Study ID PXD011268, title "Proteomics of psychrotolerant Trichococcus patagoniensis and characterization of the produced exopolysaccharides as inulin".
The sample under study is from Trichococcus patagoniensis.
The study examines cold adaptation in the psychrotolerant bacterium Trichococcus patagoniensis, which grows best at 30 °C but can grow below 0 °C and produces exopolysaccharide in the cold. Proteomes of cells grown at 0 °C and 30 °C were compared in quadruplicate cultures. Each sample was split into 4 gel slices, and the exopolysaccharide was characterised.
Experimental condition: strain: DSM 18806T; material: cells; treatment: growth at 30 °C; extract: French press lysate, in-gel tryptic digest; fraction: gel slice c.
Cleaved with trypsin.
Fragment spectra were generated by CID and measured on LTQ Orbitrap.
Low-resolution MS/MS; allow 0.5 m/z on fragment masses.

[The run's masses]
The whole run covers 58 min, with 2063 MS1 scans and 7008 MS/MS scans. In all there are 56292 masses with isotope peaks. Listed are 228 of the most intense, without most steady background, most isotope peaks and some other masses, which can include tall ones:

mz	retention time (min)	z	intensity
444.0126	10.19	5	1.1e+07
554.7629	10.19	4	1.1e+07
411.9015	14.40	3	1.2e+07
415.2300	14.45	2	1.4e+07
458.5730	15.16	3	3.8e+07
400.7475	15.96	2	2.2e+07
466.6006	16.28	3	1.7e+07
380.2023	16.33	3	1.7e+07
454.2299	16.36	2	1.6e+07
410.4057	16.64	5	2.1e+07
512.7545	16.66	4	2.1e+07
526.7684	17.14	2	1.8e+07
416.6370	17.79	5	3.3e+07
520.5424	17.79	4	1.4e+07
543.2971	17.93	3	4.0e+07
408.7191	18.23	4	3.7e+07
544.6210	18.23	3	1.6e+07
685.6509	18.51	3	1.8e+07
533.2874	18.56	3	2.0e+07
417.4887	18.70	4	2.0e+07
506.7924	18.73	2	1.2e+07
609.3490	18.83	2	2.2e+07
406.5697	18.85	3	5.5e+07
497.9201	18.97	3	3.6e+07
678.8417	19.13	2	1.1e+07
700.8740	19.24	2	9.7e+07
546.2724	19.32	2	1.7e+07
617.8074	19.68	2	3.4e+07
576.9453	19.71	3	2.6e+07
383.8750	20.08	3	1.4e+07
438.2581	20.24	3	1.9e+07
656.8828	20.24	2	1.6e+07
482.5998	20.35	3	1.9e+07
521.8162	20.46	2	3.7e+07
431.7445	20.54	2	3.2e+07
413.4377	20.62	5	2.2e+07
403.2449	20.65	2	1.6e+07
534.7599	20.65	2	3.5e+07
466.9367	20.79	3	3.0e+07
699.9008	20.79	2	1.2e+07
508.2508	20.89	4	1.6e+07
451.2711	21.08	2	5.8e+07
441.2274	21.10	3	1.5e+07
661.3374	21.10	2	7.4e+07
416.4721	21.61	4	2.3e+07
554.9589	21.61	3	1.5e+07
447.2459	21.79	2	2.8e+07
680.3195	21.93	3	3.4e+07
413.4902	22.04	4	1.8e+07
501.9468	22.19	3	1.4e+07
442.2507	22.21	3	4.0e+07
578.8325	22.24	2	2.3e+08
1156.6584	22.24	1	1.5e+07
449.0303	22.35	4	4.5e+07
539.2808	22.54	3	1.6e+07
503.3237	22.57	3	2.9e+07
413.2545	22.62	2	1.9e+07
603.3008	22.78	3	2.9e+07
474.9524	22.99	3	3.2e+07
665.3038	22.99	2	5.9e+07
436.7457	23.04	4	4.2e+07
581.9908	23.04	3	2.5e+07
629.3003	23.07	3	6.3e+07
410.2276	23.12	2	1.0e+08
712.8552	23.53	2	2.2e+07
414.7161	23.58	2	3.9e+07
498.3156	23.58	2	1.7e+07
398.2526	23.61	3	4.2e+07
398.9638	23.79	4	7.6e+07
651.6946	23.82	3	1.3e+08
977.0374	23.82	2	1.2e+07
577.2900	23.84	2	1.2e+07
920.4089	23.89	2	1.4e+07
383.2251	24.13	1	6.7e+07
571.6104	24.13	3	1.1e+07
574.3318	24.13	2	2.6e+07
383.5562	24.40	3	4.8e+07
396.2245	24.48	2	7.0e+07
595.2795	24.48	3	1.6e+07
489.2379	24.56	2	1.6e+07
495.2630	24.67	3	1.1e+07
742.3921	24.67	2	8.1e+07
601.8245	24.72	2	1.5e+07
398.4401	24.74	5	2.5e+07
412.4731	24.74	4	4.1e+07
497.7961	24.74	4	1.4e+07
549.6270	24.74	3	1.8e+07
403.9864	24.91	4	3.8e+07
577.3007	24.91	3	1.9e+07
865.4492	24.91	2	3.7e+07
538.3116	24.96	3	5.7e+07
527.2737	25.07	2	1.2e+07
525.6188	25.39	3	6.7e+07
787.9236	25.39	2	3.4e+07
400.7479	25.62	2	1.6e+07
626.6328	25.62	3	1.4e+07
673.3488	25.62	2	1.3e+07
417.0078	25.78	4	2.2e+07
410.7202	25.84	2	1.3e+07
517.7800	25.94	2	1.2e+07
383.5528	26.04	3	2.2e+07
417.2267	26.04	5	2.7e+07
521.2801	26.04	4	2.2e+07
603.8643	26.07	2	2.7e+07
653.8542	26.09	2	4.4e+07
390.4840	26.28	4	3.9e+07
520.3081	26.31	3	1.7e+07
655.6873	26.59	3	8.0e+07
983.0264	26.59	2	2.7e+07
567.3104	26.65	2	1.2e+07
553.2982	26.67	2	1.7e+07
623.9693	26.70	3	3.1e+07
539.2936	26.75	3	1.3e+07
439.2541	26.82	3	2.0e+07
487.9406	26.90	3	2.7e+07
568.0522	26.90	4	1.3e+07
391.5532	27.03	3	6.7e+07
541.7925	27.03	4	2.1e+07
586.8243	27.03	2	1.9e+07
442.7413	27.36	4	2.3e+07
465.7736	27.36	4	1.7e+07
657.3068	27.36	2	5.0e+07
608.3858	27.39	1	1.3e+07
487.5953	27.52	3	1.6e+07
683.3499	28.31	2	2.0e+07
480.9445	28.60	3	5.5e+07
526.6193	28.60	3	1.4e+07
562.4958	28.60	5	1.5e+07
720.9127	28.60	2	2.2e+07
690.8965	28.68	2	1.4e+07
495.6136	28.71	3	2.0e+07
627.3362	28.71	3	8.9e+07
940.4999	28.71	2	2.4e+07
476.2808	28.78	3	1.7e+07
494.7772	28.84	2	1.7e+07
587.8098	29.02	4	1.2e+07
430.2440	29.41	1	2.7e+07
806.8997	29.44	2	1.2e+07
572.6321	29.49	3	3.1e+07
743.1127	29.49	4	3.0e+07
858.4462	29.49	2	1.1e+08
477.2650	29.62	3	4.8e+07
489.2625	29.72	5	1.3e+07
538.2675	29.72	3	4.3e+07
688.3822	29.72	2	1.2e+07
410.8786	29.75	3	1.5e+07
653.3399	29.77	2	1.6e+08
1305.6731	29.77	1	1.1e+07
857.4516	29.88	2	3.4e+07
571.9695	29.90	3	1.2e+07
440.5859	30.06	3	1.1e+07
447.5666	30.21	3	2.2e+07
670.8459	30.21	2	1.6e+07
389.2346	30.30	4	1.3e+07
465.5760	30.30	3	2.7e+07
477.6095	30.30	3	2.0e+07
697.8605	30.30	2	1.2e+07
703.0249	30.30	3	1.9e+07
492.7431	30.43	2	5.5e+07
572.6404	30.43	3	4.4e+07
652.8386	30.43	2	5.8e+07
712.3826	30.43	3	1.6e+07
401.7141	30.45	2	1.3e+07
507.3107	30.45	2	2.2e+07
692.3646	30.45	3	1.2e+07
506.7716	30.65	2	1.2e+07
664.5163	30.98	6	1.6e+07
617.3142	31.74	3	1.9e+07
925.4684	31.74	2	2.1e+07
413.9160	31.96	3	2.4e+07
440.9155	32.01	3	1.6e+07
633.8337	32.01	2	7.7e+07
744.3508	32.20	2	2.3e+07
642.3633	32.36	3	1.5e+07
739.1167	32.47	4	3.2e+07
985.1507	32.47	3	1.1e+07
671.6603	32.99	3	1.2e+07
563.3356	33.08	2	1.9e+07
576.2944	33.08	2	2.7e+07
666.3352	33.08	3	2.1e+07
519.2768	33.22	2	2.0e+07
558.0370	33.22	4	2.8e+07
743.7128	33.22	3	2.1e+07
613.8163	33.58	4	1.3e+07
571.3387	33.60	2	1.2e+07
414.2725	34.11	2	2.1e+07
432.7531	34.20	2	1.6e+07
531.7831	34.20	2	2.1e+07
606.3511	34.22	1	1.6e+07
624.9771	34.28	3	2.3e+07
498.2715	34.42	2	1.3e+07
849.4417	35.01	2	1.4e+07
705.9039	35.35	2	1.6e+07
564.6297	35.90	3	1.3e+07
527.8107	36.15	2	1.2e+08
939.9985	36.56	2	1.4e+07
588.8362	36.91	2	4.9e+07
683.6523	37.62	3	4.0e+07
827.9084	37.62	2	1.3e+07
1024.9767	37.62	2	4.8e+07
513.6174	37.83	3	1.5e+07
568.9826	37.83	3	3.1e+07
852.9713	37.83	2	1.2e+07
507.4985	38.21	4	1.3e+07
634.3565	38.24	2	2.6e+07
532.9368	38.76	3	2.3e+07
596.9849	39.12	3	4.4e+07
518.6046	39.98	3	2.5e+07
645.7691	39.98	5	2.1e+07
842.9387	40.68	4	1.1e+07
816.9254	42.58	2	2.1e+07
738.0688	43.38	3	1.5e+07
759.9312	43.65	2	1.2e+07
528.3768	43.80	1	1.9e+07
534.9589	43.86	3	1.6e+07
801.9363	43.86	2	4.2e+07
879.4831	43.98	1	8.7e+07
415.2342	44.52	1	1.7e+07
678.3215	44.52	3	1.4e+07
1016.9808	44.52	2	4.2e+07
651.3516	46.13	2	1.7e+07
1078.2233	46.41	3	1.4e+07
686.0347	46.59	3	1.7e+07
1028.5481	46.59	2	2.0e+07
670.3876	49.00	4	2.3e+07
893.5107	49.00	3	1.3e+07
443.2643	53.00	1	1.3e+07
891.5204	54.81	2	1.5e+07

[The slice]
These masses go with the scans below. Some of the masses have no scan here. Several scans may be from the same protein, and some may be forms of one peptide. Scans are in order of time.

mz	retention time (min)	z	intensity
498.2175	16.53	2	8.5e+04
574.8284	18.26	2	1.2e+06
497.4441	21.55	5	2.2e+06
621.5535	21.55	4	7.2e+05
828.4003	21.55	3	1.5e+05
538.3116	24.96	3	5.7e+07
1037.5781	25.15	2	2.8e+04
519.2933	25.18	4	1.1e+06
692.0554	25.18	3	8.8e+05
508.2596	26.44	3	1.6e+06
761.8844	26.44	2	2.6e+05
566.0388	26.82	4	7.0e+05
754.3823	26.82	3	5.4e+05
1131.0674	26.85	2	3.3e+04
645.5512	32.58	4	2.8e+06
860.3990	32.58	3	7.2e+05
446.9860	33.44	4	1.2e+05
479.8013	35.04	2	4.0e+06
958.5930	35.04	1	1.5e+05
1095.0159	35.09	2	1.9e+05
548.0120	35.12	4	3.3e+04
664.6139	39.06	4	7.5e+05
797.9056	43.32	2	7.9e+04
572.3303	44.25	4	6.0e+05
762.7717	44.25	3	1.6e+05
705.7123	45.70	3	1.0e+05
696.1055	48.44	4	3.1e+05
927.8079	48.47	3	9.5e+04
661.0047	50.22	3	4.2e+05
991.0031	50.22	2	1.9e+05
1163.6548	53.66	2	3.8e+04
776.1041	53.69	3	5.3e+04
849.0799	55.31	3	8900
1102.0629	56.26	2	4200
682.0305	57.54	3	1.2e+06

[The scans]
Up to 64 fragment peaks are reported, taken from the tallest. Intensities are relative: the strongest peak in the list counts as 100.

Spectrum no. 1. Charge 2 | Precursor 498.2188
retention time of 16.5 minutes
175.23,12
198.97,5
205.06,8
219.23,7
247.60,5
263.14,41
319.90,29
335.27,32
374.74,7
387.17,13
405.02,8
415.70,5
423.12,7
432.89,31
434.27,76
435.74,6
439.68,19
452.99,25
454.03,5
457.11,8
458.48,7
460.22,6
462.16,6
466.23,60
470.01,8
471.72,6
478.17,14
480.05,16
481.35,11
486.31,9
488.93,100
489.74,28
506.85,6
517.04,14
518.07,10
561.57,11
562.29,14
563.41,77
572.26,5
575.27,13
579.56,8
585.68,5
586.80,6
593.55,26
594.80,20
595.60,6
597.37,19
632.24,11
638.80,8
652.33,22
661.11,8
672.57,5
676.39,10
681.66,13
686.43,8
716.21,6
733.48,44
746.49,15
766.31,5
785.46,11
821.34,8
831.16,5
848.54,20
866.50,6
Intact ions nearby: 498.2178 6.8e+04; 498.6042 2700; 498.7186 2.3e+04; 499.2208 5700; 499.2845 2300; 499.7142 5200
Peak annotations:
  488.93 precursor-H2O++
  563.41 y4+
  434.27 y3+
  733.48 y6+
  263.14 b2+
  335.27 y2+
  319.90 b3+
  848.54 y7+
  562.29 b5+
  175.23 y1+
  676.39 y5+
  821.34 b7+
Candidates: {"M(+15.99)DGLEVC(+57.02)R": 0.99}
From: Transcriptional regulatory protein WalR (C8U37_11756, A0A2T5IF72)

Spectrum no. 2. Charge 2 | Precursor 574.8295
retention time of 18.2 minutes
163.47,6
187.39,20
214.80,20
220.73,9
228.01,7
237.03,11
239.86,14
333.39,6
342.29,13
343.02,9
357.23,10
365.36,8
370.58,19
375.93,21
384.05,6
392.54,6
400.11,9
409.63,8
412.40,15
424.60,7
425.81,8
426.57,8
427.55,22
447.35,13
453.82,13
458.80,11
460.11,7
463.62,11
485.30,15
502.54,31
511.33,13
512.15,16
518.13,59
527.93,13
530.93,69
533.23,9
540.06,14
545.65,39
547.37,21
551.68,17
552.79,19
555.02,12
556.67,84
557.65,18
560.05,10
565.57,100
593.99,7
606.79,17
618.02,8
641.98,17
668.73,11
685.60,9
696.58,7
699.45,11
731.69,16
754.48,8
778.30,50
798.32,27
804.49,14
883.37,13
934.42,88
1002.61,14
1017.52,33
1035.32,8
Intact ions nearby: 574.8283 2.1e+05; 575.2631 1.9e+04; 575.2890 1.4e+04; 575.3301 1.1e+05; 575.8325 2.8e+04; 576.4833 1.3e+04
Peak annotations:
  565.57 precursor-H2O++
  934.42 y9+
  518.13 y10++
  778.30 y7+
  375.93 y3+
  214.80 b2+
  883.37 b9-H2O+
  555.02 b6-H2O+
  343.02 a4+
  1035.32 y10+
Candidates: {"ITGVTTSIQTK": 0.90}
From: Ribose-5-phosphate isomerase A (rpiA, A0A2T5IMT2)

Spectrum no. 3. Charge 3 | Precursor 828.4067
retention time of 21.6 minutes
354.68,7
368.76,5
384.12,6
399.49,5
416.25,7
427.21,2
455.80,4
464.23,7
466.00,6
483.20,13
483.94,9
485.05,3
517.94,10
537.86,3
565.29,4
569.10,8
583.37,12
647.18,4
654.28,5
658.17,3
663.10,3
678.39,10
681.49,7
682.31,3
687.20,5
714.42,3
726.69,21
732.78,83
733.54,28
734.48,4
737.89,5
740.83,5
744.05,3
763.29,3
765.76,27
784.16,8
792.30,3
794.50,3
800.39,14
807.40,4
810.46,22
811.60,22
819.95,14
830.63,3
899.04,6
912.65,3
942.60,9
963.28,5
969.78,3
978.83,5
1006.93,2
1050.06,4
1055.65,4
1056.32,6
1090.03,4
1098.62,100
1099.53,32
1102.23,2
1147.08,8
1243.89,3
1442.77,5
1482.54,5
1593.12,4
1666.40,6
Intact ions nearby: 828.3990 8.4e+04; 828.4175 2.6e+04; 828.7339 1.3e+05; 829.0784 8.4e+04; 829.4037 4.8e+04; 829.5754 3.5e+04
Peak annotations:
  1098.62 y21++
  732.78 y21+++
  765.76 y22+++
  800.39 y7-NH3+
  819.95 y14++
  942.60 y17++
  899.04 y16++
  466.00 y8++
  1050.06 y20++
  1055.65 b21++
Candidates: {"GMVPSGASTGEHEAIELRDGDKAR": 0.90}
From: Enolase (eno, A0A2T5IN80)

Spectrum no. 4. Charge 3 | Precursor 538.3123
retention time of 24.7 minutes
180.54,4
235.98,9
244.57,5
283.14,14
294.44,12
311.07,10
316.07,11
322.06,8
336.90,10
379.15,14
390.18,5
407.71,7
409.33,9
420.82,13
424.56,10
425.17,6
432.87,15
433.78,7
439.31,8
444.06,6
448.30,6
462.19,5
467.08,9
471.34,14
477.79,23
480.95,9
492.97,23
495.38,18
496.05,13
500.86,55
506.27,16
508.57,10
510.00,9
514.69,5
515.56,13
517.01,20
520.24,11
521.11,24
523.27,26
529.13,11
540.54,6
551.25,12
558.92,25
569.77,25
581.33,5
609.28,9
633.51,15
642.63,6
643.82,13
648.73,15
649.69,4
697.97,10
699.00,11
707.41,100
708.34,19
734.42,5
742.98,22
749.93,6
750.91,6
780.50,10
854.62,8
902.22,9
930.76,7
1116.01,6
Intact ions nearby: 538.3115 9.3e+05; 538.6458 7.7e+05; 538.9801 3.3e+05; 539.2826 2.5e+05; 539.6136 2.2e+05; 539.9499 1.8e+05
Peak annotations: nothing assigned
Candidates: no reliable match

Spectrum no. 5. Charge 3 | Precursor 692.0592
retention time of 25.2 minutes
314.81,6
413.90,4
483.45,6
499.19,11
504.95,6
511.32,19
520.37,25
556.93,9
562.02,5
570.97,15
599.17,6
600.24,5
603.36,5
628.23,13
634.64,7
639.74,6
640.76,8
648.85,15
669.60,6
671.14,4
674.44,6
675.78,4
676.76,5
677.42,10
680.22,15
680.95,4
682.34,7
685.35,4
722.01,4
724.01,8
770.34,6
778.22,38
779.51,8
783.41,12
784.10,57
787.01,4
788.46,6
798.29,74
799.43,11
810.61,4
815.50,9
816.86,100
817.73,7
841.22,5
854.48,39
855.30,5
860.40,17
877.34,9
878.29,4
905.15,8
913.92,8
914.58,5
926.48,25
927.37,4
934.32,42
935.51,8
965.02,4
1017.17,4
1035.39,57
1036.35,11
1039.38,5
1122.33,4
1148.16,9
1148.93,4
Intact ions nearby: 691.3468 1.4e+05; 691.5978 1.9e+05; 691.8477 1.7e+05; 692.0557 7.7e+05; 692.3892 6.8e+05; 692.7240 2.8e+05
Against scan 2, this peptide measures about 925.51 Da heavier. Recurring here: that scan's y7+, y9+ and y10+.
Peak annotations:
  798.29 b7+
  1035.39 y10+
  934.32 y9+
  778.22 y7+
  926.48 b8+
  520.37 b9++
  511.32 b9-H2O++
  860.40 y8-NH3+
  570.97 b10++
  648.85 b12++
  628.23 b5+
  1036.35 y10+ 13C
  499.19 b4+
  799.43 b7+ 13C
  677.42 y6+
  877.34 y8+
  913.92 b17++
  935.51 y9+ 13C
  905.15 b17-H2O++
  724.01 y14++
  599.17 b11++
  788.46 y15++
  1039.38 b9+
  685.35 b6+
  927.37 b8+ 13C
  878.29 y8+ 13C
Candidates: {"RVNEEGLKITGVTTSIQTK": 0.99}
From: Ribose-5-phosphate isomerase A (rpiA, A0A2T5IMT2)

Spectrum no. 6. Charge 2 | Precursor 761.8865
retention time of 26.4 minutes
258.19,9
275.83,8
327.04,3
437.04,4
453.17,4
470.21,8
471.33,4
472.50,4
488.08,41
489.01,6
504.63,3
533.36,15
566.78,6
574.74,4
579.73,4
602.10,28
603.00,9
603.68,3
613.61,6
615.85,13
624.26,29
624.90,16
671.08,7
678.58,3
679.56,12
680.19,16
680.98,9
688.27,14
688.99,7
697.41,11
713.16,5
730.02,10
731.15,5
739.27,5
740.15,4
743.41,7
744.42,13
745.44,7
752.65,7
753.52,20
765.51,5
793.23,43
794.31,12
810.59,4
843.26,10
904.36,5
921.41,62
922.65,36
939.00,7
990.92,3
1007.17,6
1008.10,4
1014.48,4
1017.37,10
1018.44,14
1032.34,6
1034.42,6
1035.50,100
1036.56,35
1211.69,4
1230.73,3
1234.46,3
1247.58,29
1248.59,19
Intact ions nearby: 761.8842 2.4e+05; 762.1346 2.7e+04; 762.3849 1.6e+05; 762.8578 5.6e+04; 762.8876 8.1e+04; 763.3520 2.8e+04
Peak annotations:
  1035.50 b9+
  921.41 b8+
  793.23 b7+
  488.08 y4+
  1036.56 b9+ 13C
  624.26 b11++
  1247.58 b11+
  602.10 y5+
  753.52 precursor-NH3++
  1248.59 b11+ 13C
  680.19 b6+
  533.36 b5+
  688.27 b12++
  1018.44 b9-NH3+
  794.31 b7+ 13C
  1017.37 b9-H2O+
  843.26 y7+
  603.00 y5+ 13C
  489.01 y4+ 13C
  713.16 y6-NH3+
  904.36 b8-NH3+
Candidates: {"RGVGYFLKNPDQE": 0.99}
From: Transcriptional regulatory protein WalR (C8U37_11756, A0A2T5IF72)

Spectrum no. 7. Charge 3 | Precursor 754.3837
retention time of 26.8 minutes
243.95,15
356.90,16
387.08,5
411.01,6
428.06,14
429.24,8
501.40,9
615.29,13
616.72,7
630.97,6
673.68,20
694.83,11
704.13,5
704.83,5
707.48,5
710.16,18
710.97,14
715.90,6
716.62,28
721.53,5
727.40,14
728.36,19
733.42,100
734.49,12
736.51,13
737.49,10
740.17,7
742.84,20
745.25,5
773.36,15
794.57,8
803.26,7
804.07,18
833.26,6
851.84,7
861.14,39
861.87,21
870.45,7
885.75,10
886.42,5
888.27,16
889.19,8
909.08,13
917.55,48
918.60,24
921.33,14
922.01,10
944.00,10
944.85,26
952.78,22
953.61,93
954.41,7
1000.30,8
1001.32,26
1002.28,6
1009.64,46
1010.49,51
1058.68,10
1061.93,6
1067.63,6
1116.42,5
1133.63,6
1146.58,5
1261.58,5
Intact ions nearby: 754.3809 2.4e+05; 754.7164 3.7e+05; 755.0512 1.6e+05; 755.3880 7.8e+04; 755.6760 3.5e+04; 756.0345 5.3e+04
Peak annotations:
  917.55 y16++
  1009.64 y18++
  861.14 y15++
  1001.32 y9+
  952.78 y17++
  888.27 y8+
  356.90 b3+
  773.36 y7+ or b14++
  243.95 b2+
  428.06 b4+
  615.29 y5+ or y11++
  944.00 y17-H2O++
  501.40 y9++
  889.19 y8+ 13C
  851.84 y15-H2O++
  803.26 y14++
  411.01 b4-NH3+
  630.97 b11++
  1002.28 y9+ 13C
  1116.42 y10+
Candidates: {"DQLAIDKTM(+15.99)IDLDGTPNKEK": 0.99}
From: Enolase (eno, A0A2T5IN80)

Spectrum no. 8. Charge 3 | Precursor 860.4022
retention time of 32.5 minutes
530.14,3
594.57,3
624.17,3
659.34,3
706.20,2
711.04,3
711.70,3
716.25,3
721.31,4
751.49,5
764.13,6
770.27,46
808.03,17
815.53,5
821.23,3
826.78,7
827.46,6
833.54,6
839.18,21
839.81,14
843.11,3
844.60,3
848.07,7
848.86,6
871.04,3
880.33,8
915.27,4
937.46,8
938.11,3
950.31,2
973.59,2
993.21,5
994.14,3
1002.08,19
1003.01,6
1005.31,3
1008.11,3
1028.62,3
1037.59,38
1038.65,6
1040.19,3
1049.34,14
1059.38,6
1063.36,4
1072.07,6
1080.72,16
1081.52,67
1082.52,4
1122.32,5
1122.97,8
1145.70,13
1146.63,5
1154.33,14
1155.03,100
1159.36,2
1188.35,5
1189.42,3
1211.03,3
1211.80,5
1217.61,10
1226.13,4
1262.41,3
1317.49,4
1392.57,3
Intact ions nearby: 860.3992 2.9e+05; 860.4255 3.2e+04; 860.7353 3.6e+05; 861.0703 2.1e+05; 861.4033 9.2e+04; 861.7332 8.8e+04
Peak annotations:
  770.27 y21+++
  1037.59 y19++
  1002.08 y18++
  808.03 y22+++
  1080.72 y20++
  1154.33 y21++
  1145.70 y21-H2O++
  880.33 y16++
  937.46 y17++
  1059.38 y10+
  815.53 y15++
  751.49 y14++
  1317.49 y12+
  1211.03 y22++
  659.34 y12++
  624.17 y5+
  950.31 b9+
  706.20 b7+
Candidates: {"TGIFSAEDEKALEEGSGFSSKM(+15.99)DK": 0.99}
From: AGZA family xanthine/uracil permease-like MFS transporter (C8U37_10565, A0A2T5IMZ1)

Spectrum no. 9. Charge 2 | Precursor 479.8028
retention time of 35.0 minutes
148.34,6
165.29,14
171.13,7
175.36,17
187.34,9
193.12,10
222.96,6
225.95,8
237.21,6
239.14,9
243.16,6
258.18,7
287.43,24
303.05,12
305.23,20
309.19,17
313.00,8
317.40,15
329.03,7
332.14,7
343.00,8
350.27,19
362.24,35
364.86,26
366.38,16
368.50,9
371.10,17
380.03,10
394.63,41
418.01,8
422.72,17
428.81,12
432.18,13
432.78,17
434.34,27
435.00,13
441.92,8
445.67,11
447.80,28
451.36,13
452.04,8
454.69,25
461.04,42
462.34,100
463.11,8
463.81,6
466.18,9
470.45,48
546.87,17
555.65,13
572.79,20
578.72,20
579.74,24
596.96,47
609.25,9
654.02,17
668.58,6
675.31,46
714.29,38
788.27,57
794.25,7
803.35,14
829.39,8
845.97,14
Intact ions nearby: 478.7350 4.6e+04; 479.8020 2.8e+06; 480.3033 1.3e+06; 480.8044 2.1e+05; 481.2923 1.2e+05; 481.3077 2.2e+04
Peak annotations:
  788.27 y8+
  470.45 precursor-H2O++
  675.31 y7+
  394.63 y8++
  362.24 y4+
  305.23 y3+
  371.10 b4+
  466.18 b5-H2O+
  171.13 b2+
  794.25 b9-H2O+
Candidates: {"LGISLLGTGK": 0.99}
From: Small ribosomal subunit protein uS4 (rpsD, A0A2T5IR70)

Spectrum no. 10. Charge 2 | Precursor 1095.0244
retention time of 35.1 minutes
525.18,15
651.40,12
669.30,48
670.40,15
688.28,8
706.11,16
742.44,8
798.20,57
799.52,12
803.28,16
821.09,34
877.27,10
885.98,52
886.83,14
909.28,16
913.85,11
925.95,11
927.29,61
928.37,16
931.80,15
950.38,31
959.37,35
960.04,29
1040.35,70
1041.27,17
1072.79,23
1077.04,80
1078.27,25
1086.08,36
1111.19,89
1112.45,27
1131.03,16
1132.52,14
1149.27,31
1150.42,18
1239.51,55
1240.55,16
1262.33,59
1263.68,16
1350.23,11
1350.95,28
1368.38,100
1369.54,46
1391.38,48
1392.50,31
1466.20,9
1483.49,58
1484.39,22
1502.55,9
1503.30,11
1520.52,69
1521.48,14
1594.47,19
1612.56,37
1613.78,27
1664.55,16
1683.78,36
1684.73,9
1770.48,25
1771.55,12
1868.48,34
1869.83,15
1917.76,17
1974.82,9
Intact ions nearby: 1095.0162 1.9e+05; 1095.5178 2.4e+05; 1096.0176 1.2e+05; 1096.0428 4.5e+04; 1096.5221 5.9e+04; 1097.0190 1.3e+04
Relative to scan 8, this peptide measures about 390.15 Da lighter. Shared peaks include scan 8's b7+ and b9+. Moved by the same mass, divided by the ion's charge: that scan's y10+ to 669.30 (y7+ here), y12+ to 927.29 (y9+ here), y17++ to 742.44 (y14++ here), y20++ to 885.98 (y17++ here), y21++ to 959.37 (y18++ here).
Peak annotations:
  1368.38 y13+
  1111.19 y11+
  1040.35 y10+
  1520.52 b14+
  927.29 y9+
  1262.33 b12+
  1483.49 y14+
  798.20 y8+
  1239.51 y12+
  885.98 y17++
  669.30 y7+
  1391.38 b13+
  1369.54 y13+ 13C
  1612.56 y15+
  1683.78 y16+
  1086.08 precursor-H2O++
  959.37 y18++
  1868.48 b18+
  821.09 b8+
  950.38 b9+
  1392.50 b13+ 13C
  1149.27 b11+
  1770.48 y17+
  1484.39 y14+ 13C
  1594.47 y15-H2O+
  1150.42 b11+ 13C
  1041.27 y10+ 13C
  1917.76 y18+
  909.28 y9-H2O+
  706.11 b7+
  803.28 b8-H2O+
  928.37 y9+ 13C
  1664.55 b16+
  1240.55 y12+ 13C
  670.40 y7+ 13C
  525.18 y5+
  1521.48 b14+ 13C
  1771.55 y17+ 13C
  1502.55 b14-H2O+
  1684.73 y16+ 13C
  688.28 b7-H2O+
  742.44 y14++
Candidates: {"TGIFSAEDEKALEEGSGFSSK": 0.99}
From: AGZA family xanthine/uracil permease-like MFS transporter (C8U37_10565, A0A2T5IMZ1)

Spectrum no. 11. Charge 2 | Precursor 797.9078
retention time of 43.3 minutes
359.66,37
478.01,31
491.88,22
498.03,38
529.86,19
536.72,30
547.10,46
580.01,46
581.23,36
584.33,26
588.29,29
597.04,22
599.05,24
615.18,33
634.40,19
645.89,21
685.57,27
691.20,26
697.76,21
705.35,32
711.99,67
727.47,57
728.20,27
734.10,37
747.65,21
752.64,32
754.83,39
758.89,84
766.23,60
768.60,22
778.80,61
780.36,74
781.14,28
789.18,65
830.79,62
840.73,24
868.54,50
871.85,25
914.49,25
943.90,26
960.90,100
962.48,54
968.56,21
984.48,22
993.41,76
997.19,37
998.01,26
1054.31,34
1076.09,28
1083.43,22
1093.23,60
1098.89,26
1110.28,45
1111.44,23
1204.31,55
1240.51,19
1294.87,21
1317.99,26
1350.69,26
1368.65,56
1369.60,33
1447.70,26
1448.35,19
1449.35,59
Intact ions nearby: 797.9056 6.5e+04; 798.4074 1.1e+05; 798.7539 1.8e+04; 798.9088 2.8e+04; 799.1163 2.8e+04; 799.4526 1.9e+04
Peak annotations:
  789.18 precursor-H2O++
  727.47 b6+
  1368.65 y11+
  1204.31 b10+
  868.54 y7+
  1110.28 y9+
  997.19 y8+
  1369.60 y11+ 13C
  705.35 y6+
  998.01 y8+ 13C
  1111.44 y9+ 13C
  634.40 y5+
  1448.35 b12+
Candidates: {"ILEELEYADQIMK": 0.99}
From: Putative pyruvate, phosphate dikinase regulatory protein (C8U37_10581, A0A2T5IN12)

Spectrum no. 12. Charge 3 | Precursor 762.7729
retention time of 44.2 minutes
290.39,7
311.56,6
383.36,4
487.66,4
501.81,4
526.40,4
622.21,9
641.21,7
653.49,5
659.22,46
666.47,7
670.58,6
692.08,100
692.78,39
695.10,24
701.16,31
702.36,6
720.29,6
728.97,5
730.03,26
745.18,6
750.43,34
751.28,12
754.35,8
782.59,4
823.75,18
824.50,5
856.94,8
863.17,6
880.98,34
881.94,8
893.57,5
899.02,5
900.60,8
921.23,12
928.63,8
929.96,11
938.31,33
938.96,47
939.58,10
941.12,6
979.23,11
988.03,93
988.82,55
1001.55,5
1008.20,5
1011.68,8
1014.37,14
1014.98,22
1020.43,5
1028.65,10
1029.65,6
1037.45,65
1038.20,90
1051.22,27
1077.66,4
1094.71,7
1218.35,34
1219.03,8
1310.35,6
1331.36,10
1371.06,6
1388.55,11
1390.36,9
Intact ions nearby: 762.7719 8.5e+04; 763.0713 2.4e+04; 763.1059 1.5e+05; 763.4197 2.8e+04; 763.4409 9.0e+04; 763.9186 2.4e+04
Peak annotations:
  692.08 y18+++
  988.03 y17++
  1037.45 y18++
  938.96 y16++
  659.22 y17+++
  880.98 y15++
  750.43 y6+
  730.03 y19+++
  695.10 y12++
  823.75 y14++
  751.28 y6+ 13C
  979.23 y17-H2O++
  929.96 y16-NH3++ or y16-H2O++
  1028.65 y18-H2O++
  622.21 y5+
  641.21 b6+
  526.40 b5+
Candidates: {"VLVVDDEKPISDIIKFNLTK": 0.99}
From: Transcriptional regulatory protein WalR (C8U37_11756, A0A2T5IF72)

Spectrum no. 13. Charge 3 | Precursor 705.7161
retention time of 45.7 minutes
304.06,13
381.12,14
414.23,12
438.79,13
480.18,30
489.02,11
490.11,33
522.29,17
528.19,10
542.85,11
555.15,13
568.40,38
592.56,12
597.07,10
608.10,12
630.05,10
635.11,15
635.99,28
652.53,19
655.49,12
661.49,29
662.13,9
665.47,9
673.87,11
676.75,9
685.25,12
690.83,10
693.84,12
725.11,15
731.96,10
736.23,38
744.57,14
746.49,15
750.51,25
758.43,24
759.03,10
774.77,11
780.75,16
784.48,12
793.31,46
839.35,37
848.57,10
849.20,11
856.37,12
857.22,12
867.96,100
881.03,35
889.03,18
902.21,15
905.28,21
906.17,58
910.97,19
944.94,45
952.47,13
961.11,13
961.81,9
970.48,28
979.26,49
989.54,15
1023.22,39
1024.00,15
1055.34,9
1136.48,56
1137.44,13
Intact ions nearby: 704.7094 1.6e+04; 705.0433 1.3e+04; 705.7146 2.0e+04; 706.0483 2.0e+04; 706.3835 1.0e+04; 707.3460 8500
Peak annotations:
  867.96 b17++
  1136.48 b11+
  979.26 y9+
  793.31 y8+
  944.94 y18++
  1023.22 b10+
  736.23 y7+
  881.03 y17++
  490.11 y9++
  480.18 y4+
  780.75 y15++
  725.11 b7+
  381.12 y3+
  1137.44 b11+ 13C
  555.15 b5+
  608.10 y5+
  662.13 b12++ or y6-NH3+
Candidates: {"LIQEAGLQGLIWGGAQVSM(+15.99)K": 0.99}
From: UDP-N-acetylenolpyruvoylglucosamine reductase (murB, A0A2T5IMT9)

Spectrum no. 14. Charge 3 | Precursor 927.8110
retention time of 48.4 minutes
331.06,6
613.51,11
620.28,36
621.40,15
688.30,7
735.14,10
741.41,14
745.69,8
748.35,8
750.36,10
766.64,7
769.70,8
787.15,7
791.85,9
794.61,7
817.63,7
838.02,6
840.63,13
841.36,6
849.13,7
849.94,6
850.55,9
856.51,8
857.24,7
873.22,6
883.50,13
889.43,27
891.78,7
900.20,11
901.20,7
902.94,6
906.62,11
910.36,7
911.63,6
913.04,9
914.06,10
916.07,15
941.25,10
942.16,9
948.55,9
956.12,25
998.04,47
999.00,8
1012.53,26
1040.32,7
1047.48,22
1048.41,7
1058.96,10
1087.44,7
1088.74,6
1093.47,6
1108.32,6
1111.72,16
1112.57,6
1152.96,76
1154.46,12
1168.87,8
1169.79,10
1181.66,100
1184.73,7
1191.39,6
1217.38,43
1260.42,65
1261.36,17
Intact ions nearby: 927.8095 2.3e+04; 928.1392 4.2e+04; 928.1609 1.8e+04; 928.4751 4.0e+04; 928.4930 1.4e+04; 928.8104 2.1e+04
Peak annotations:
  1181.66 b11-H2O+
  998.04 y18++
  620.28 y5+
  889.43 y24+++
  1047.48 y19++
  1111.72 y20++ or y9+
  621.40 y5+ 13C
  741.41 y20+++
  883.50 b8-NH3+ or y24-H2O+++
  735.14 y13++
  941.25 y17++
  948.55 y8+
  913.04 y16++
  791.85 y14++
  856.51 y15++
  748.35 y6+
  817.63 y22+++
  688.30 b6+
  1093.47 y9-H2O+
Candidates: {"DSEIDKVLGLELGADDYVTKPFSNR": 0.99}
From: Transcriptional regulatory protein WalR (C8U37_11756, A0A2T5IF72)

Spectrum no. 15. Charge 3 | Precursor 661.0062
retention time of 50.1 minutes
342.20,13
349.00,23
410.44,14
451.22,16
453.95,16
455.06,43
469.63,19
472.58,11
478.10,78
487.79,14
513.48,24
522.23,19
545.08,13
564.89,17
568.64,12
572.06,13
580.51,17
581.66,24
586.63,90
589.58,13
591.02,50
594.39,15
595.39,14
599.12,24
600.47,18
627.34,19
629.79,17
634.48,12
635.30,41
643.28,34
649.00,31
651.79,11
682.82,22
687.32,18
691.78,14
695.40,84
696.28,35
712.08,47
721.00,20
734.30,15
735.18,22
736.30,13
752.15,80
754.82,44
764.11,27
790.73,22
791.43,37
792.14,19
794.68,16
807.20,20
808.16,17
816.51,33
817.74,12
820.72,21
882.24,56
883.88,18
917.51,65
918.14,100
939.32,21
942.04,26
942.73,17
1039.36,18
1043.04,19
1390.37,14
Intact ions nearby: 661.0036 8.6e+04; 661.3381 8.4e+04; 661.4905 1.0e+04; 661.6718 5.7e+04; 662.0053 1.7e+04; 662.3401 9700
Peak annotations:
  918.14 b17++
  586.63 b11-H2O++
  752.15 b14++
  478.10 y4+
  882.24 b16++
  591.02 y5+
  712.08 b7+
  455.06 b4+
  635.30 y11++
  791.43 y7+
  816.51 b15++
  764.11 y14++
  599.12 b6+
  349.00 y3+
  682.82 y12-H2O++
  735.18 y13++
  820.72 y15++
  522.23 b10++
  469.63 y8++
  1039.36 y9+
  691.78 y12++
  1390.37 b13+
  342.20 b3+
Candidates: {"VNQIGSLTETFEAIEMAK": 0.99}
From: Enolase (eno, A0A2T5IN80)

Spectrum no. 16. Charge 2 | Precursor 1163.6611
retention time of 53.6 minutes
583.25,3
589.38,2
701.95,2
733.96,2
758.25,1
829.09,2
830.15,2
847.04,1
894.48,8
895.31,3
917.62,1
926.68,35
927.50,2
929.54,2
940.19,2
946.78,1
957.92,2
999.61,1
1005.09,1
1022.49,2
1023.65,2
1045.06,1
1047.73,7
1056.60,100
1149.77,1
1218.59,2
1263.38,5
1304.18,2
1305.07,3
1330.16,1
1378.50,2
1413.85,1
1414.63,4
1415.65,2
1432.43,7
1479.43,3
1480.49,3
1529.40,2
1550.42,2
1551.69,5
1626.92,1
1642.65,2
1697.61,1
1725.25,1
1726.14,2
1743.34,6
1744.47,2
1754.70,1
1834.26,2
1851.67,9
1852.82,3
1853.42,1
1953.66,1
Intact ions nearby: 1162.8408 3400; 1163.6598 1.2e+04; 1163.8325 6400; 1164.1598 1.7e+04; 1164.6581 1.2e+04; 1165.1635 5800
Peak annotations:
  1056.60 y19++
  926.68 y17++
  1851.67 y17+
  894.48 y8+
  1432.43 b13+
  1263.38 y11+
  1852.82 y17+ 13C
  895.31 y8+ 13C
  1479.43 y13+
  1480.49 y13+ 13C
  583.25 y5+
  1305.07 b12+ 13C
  1304.18 b12+
  829.09 b8-H2O+
  1529.40 b14+
  1378.50 y12+
  1022.49 y9+
  830.15 b8-H2O+ 13C
Candidates: {"TLPYPGFATDLQQPLTPLLLK": 0.99}
From: UDP-N-acetylglucosamine 1-carboxyvinyltransferase (murA, A0A2T5IF24)

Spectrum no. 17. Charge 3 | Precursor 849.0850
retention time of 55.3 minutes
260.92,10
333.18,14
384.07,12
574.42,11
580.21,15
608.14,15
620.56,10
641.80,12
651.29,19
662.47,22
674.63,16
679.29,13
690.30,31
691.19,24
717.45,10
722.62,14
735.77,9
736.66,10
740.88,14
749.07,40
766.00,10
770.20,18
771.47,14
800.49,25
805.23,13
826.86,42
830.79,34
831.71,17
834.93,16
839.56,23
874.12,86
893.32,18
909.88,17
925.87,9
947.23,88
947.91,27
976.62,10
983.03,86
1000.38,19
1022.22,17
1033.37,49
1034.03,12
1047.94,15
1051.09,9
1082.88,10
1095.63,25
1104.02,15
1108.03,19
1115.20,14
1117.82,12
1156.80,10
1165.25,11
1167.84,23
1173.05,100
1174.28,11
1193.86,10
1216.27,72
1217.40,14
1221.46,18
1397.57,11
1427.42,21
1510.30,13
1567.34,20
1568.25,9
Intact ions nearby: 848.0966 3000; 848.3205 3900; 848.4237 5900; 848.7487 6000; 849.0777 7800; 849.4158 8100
Peak annotations: nothing assigned
Candidates: unknown

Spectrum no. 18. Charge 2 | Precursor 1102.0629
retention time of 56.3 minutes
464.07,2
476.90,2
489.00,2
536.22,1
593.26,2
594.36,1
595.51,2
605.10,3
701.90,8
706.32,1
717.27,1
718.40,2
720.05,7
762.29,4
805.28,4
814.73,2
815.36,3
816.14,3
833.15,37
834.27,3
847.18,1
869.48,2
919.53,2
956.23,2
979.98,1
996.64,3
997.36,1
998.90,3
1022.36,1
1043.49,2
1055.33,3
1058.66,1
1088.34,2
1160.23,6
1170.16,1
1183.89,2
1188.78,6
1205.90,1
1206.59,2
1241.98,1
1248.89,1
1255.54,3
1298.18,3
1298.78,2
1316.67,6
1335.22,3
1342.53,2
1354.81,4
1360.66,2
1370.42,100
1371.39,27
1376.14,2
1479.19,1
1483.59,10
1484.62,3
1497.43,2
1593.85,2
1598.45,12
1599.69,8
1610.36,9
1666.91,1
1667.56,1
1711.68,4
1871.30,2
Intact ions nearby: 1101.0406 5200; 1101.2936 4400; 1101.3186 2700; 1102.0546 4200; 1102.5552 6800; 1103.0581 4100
Peak annotations:
  1370.42 y12+
  833.15 b8+
  1371.39 y12+ 13C
  1598.45 y14+
  1483.59 y13+
  701.90 b7-H2O+
  720.05 b7+
  1160.23 y10+
  805.28 a8+
  1711.68 y15+
  816.14 b8-NH3+
  834.27 b8+ 13C
  1484.62 y13+ 13C
  605.10 b6+
  1497.43 b13+
  1667.56 b15+
Candidates: {"AAADYLDIPLYQYLGGFNAK": 0.99}
From: Enolase (eno, A0A2T5IN80)

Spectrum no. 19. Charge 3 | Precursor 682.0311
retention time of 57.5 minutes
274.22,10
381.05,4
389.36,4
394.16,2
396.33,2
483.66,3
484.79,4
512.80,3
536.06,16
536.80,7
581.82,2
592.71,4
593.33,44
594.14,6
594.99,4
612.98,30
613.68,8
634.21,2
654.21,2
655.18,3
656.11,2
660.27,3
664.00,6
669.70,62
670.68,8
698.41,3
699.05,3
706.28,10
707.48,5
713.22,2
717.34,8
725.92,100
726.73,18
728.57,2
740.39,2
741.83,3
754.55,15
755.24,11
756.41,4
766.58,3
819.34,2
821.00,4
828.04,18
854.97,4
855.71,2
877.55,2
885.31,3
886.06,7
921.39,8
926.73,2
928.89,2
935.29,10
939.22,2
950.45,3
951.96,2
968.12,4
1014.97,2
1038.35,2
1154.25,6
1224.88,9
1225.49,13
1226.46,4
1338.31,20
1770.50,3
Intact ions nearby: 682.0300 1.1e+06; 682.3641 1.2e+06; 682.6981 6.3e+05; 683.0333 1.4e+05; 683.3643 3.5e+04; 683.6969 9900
Peak annotations:
  725.92 b14++
  669.70 b13++
  593.33 y5+
  612.98 b12++
  1338.31 b13+
  828.04 b16++
  536.06 y4+
  754.55 b15++
  1225.49 b12+
  706.28 y6+
  935.29 b18++
  274.22 y2+
  717.34 b14-H2O++
  886.06 b17++
  594.14 y5+ 13C
  707.48 y6+ 13C
  484.79 b9++
  1226.46 b12+ 13C
  766.58 y14++
  950.45 b9-H2O+
  819.34 y7+
Candidates: {"AVENVNDIIADAILGFDVR": 0.99}
From: Enolase (eno, A0A2T5IN80)

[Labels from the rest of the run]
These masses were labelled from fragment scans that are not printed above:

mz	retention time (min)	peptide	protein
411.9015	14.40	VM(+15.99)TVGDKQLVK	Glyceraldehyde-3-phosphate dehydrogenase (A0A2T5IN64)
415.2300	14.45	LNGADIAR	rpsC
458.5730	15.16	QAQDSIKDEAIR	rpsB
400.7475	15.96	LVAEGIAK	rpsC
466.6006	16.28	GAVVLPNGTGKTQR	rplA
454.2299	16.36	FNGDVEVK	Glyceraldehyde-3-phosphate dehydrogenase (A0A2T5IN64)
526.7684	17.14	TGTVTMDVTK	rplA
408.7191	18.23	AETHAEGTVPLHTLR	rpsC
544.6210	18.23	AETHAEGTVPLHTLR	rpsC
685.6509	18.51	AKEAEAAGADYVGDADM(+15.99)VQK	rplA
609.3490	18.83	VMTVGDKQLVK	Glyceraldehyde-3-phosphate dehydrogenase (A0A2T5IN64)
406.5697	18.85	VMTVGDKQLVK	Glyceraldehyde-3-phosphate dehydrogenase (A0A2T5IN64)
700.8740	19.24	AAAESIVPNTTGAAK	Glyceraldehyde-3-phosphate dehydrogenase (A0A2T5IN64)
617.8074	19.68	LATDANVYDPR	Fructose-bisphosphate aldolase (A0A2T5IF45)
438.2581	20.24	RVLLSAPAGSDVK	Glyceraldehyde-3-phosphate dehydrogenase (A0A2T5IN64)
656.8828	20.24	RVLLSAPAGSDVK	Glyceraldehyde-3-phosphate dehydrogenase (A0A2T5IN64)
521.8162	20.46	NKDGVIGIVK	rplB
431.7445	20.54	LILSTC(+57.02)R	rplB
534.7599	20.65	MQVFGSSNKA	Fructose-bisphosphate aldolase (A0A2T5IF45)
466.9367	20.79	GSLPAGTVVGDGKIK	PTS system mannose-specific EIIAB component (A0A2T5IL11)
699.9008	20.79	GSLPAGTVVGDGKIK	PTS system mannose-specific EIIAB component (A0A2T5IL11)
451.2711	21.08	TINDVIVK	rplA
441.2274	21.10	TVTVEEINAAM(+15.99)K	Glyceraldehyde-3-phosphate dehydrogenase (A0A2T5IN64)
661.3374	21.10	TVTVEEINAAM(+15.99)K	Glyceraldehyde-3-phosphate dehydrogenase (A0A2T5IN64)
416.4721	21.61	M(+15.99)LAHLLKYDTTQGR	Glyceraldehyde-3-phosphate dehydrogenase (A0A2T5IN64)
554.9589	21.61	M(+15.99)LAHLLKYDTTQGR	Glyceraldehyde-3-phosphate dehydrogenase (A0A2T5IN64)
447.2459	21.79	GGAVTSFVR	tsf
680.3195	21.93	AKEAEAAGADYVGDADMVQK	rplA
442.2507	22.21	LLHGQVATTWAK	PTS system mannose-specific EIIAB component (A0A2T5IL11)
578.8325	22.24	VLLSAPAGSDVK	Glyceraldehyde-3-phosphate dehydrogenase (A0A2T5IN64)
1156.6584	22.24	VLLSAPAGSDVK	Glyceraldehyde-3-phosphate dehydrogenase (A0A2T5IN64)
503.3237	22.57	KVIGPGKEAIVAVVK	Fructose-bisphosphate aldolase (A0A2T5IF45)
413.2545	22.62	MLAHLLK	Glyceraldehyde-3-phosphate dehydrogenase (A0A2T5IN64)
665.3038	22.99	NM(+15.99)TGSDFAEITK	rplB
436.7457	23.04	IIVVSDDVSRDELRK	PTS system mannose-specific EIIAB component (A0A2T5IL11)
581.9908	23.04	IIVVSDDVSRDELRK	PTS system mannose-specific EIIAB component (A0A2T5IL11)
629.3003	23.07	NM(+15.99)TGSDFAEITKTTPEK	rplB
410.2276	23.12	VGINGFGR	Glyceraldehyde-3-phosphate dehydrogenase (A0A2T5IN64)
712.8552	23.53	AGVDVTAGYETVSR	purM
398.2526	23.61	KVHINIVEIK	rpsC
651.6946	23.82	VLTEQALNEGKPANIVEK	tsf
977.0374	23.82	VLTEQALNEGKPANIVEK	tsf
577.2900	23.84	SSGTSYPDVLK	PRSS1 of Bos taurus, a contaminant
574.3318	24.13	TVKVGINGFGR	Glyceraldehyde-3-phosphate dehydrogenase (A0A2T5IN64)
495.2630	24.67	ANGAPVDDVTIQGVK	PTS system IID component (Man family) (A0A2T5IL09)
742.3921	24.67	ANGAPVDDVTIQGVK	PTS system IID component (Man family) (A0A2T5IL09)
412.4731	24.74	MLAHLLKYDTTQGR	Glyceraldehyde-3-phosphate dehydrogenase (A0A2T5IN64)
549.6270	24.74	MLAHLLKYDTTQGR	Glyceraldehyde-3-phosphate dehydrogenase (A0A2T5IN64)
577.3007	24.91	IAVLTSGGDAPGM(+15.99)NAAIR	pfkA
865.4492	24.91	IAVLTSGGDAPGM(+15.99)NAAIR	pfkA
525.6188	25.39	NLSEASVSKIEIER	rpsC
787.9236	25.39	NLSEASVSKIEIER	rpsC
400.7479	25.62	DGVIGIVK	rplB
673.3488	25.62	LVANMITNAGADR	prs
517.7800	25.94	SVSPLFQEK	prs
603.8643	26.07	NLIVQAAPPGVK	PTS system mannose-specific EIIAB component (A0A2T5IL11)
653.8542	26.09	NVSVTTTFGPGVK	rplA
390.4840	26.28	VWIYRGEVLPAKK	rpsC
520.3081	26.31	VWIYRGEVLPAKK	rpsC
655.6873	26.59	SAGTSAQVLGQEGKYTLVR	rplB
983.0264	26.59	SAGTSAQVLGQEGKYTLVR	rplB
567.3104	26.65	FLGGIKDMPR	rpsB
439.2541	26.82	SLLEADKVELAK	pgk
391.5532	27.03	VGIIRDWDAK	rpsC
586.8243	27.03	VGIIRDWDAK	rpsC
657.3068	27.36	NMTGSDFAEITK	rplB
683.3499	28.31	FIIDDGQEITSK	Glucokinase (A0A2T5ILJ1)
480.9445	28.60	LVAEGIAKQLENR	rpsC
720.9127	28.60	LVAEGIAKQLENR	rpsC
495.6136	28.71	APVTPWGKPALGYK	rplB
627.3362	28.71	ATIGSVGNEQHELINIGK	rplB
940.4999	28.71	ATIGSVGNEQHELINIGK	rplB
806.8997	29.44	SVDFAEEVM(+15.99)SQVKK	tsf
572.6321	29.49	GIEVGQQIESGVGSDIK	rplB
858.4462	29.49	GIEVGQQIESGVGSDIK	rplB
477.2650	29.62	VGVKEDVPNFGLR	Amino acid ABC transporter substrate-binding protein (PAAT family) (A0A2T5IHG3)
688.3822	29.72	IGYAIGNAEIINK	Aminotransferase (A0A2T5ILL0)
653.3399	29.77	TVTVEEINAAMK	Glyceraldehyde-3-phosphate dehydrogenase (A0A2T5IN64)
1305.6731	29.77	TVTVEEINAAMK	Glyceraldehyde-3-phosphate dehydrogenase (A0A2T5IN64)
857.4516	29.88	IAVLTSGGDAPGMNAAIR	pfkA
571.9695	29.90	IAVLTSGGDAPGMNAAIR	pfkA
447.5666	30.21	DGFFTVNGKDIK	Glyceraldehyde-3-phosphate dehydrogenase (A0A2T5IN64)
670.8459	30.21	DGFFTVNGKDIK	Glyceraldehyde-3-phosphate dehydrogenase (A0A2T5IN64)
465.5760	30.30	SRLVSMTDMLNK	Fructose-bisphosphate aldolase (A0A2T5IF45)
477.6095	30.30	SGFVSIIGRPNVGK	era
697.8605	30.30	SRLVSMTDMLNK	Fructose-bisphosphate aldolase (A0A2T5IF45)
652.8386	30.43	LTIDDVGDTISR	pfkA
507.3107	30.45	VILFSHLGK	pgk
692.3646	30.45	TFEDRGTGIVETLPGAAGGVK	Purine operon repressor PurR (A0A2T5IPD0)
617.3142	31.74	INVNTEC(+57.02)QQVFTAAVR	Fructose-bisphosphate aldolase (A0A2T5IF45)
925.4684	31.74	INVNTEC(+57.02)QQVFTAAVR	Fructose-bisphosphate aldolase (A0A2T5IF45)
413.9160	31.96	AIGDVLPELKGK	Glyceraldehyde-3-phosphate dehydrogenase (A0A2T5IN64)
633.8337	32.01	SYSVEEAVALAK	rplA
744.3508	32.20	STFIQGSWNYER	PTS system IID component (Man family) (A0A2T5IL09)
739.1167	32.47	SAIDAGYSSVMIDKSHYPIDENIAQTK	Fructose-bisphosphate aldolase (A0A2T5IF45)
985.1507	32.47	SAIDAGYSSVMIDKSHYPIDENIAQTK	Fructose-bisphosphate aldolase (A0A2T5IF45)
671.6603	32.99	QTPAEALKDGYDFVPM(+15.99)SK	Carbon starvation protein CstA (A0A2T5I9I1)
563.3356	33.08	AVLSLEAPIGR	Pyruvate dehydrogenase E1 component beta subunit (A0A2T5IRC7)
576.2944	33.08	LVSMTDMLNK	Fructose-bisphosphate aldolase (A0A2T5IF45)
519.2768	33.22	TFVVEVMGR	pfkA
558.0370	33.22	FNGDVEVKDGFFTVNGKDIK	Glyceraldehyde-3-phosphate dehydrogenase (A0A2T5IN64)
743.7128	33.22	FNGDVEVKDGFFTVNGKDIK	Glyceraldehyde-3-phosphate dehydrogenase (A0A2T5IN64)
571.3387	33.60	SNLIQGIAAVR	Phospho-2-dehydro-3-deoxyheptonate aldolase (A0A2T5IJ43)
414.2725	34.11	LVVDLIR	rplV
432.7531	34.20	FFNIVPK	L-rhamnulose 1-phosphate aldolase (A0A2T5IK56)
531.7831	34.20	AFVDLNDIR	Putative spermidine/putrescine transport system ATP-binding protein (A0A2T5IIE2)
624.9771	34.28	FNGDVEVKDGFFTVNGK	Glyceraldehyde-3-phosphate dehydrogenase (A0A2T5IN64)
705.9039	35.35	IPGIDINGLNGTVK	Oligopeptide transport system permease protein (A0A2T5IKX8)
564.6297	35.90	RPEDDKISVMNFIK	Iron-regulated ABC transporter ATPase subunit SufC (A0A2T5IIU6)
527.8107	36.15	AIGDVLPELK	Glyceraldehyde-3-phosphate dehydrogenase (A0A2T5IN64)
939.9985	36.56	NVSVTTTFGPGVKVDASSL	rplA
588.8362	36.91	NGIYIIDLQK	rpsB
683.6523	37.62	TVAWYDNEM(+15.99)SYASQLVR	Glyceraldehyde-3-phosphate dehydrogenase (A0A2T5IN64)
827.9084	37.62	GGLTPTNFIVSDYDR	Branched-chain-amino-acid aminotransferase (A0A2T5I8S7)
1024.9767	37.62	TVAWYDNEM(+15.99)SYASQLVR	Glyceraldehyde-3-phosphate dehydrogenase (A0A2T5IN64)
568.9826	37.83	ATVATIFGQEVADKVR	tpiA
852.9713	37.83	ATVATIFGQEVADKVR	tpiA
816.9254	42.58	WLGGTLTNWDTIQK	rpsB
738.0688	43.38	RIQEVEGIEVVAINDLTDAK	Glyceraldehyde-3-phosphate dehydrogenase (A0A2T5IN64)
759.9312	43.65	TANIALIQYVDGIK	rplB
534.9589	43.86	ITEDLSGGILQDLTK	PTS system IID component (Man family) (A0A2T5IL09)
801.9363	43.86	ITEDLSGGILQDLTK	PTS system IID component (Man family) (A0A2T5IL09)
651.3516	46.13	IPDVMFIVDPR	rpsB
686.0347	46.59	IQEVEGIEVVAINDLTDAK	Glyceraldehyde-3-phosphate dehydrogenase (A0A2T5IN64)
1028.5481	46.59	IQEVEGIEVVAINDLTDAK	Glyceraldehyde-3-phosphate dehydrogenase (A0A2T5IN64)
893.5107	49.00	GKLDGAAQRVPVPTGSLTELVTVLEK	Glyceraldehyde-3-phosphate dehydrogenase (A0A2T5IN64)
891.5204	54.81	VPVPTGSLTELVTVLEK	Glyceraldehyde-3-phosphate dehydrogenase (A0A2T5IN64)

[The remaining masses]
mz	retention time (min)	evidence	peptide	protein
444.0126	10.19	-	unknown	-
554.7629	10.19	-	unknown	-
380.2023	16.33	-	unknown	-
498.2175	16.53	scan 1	M(+15.99)DGLEVC(+57.02)R	Transcriptional regulatory protein WalR (A0A2T5IF72)
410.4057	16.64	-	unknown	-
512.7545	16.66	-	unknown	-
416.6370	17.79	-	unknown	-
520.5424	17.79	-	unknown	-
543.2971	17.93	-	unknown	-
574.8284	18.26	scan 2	ITGVTTSIQTK	rpiA
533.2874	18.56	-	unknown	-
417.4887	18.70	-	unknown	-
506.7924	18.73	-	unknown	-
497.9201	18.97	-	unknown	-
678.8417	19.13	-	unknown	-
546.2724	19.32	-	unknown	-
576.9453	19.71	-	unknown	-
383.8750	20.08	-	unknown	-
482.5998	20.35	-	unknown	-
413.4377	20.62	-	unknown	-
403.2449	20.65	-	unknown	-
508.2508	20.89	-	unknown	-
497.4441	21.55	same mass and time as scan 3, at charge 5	GMVPSGASTGEHEAIELRDGDKAR	eno
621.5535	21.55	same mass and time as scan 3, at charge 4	GMVPSGASTGEHEAIELRDGDKAR	eno
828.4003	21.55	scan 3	GMVPSGASTGEHEAIELRDGDKAR	eno
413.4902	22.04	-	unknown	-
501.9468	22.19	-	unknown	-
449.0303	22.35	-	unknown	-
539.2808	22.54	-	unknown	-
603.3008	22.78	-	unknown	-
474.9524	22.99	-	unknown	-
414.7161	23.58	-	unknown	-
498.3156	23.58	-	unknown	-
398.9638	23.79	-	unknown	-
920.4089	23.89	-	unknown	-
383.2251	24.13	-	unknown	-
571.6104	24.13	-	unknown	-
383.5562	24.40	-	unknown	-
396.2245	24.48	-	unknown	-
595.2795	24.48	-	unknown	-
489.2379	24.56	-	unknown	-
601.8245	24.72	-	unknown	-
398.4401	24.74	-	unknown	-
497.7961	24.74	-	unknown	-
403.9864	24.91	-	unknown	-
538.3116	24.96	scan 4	unknown	-
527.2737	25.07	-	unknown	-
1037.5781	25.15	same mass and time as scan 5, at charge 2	RVNEEGLKITGVTTSIQTK	rpiA
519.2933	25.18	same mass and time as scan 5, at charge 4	RVNEEGLKITGVTTSIQTK	rpiA
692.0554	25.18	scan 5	RVNEEGLKITGVTTSIQTK	rpiA
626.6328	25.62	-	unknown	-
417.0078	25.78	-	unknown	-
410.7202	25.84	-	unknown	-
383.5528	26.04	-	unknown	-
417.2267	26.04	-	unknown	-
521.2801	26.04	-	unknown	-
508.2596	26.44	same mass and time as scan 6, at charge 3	RGVGYFLKNPDQE	Transcriptional regulatory protein WalR (A0A2T5IF72)
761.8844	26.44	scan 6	RGVGYFLKNPDQE	Transcriptional regulatory protein WalR (A0A2T5IF72)
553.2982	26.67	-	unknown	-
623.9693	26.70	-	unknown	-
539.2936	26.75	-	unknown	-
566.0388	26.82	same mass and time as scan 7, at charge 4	DQLAIDKTM(+15.99)IDLDGTPNKEK	eno
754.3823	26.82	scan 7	DQLAIDKTM(+15.99)IDLDGTPNKEK	eno
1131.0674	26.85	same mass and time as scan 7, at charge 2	DQLAIDKTM(+15.99)IDLDGTPNKEK	eno
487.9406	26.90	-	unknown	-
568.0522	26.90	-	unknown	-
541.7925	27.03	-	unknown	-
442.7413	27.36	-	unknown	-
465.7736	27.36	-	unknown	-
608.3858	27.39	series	probably an ethoxylated polymer, in a series 44.026 Da apart in neutral mass	-
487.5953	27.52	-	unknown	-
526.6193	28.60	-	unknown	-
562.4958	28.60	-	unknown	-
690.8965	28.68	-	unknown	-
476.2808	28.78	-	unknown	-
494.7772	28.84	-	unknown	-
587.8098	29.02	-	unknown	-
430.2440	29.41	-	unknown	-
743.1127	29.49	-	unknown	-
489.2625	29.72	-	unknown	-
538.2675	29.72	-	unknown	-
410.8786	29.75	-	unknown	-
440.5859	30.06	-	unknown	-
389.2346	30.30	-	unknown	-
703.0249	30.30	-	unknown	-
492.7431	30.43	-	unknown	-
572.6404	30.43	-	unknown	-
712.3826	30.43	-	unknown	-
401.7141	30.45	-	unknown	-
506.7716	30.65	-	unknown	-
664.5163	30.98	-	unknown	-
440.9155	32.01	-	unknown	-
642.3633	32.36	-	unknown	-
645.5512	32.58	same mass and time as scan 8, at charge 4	TGIFSAEDEKALEEGSGFSSKM(+15.99)DK	AGZA family xanthine/uracil permease-like MFS transporter (A0A2T5IMZ1)
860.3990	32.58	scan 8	TGIFSAEDEKALEEGSGFSSKM(+15.99)DK	AGZA family xanthine/uracil permease-like MFS transporter (A0A2T5IMZ1)
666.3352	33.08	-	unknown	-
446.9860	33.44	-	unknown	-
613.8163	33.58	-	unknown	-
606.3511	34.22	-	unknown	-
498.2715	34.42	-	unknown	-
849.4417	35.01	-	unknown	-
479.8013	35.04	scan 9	LGISLLGTGK	rpsD
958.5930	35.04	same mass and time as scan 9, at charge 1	LGISLLGTGK	rpsD
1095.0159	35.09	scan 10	TGIFSAEDEKALEEGSGFSSK	AGZA family xanthine/uracil permease-like MFS transporter (A0A2T5IMZ1)
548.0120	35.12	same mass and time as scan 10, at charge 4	TGIFSAEDEKALEEGSGFSSK	AGZA family xanthine/uracil permease-like MFS transporter (A0A2T5IMZ1)
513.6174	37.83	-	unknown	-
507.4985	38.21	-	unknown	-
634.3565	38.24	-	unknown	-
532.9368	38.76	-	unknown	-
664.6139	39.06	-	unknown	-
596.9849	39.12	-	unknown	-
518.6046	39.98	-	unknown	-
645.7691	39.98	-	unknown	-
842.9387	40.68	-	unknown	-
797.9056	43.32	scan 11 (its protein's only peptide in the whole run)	ILEELEYADQIMK	Putative pyruvate, phosphate dikinase regulatory protein (A0A2T5IN12) (rests on one peptide)
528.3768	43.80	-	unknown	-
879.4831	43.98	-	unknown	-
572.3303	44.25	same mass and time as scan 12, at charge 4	VLVVDDEKPISDIIKFNLTK	Transcriptional regulatory protein WalR (A0A2T5IF72)
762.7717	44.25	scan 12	VLVVDDEKPISDIIKFNLTK	Transcriptional regulatory protein WalR (A0A2T5IF72)
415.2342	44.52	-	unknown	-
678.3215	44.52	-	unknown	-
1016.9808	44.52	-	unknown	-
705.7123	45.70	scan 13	LIQEAGLQGLIWGGAQVSM(+15.99)K	murB
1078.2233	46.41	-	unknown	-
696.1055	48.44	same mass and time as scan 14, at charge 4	DSEIDKVLGLELGADDYVTKPFSNR	Transcriptional regulatory protein WalR (A0A2T5IF72)
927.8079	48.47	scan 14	DSEIDKVLGLELGADDYVTKPFSNR	Transcriptional regulatory protein WalR (A0A2T5IF72)
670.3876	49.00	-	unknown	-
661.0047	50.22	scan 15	VNQIGSLTETFEAIEMAK	eno
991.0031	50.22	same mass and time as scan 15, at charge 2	VNQIGSLTETFEAIEMAK	eno
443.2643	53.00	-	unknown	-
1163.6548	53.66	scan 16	TLPYPGFATDLQQPLTPLLLK	murA
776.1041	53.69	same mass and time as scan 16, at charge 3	TLPYPGFATDLQQPLTPLLLK	murA
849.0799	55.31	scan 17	unknown	-
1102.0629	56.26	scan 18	AAADYLDIPLYQYLGGFNAK	eno
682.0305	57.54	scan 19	AVENVNDIIADAILGFDVR	eno

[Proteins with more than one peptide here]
- Scans 1, 6, 12 and 14: 4 peptides of Transcriptional regulatory protein WalR (C8U37_11756, A0A2T5IF72). These scans cover residues 4-23, 58-65, 82-106 and 223-235 of its 235 residues.
- Scans 2 and 5: 2 peptides of Ribose-5-phosphate isomerase A (rpiA, A0A2T5IMT2). These scans cover residues 39-57 of its 225 residues.
- Scans 3, 7, 15, 18 and 19: 5 peptides of Enolase (eno, A0A2T5IN80). These scans cover residues 35-58, 67-105, 121-140 and 341-358 of its 432 residues.
- Scans 8 and 10: 2 peptides of AGZA family xanthine/uracil permease-like MFS transporter (C8U37_10565, A0A2T5IMZ1). These scans cover residues 312-335 of its 487 residues.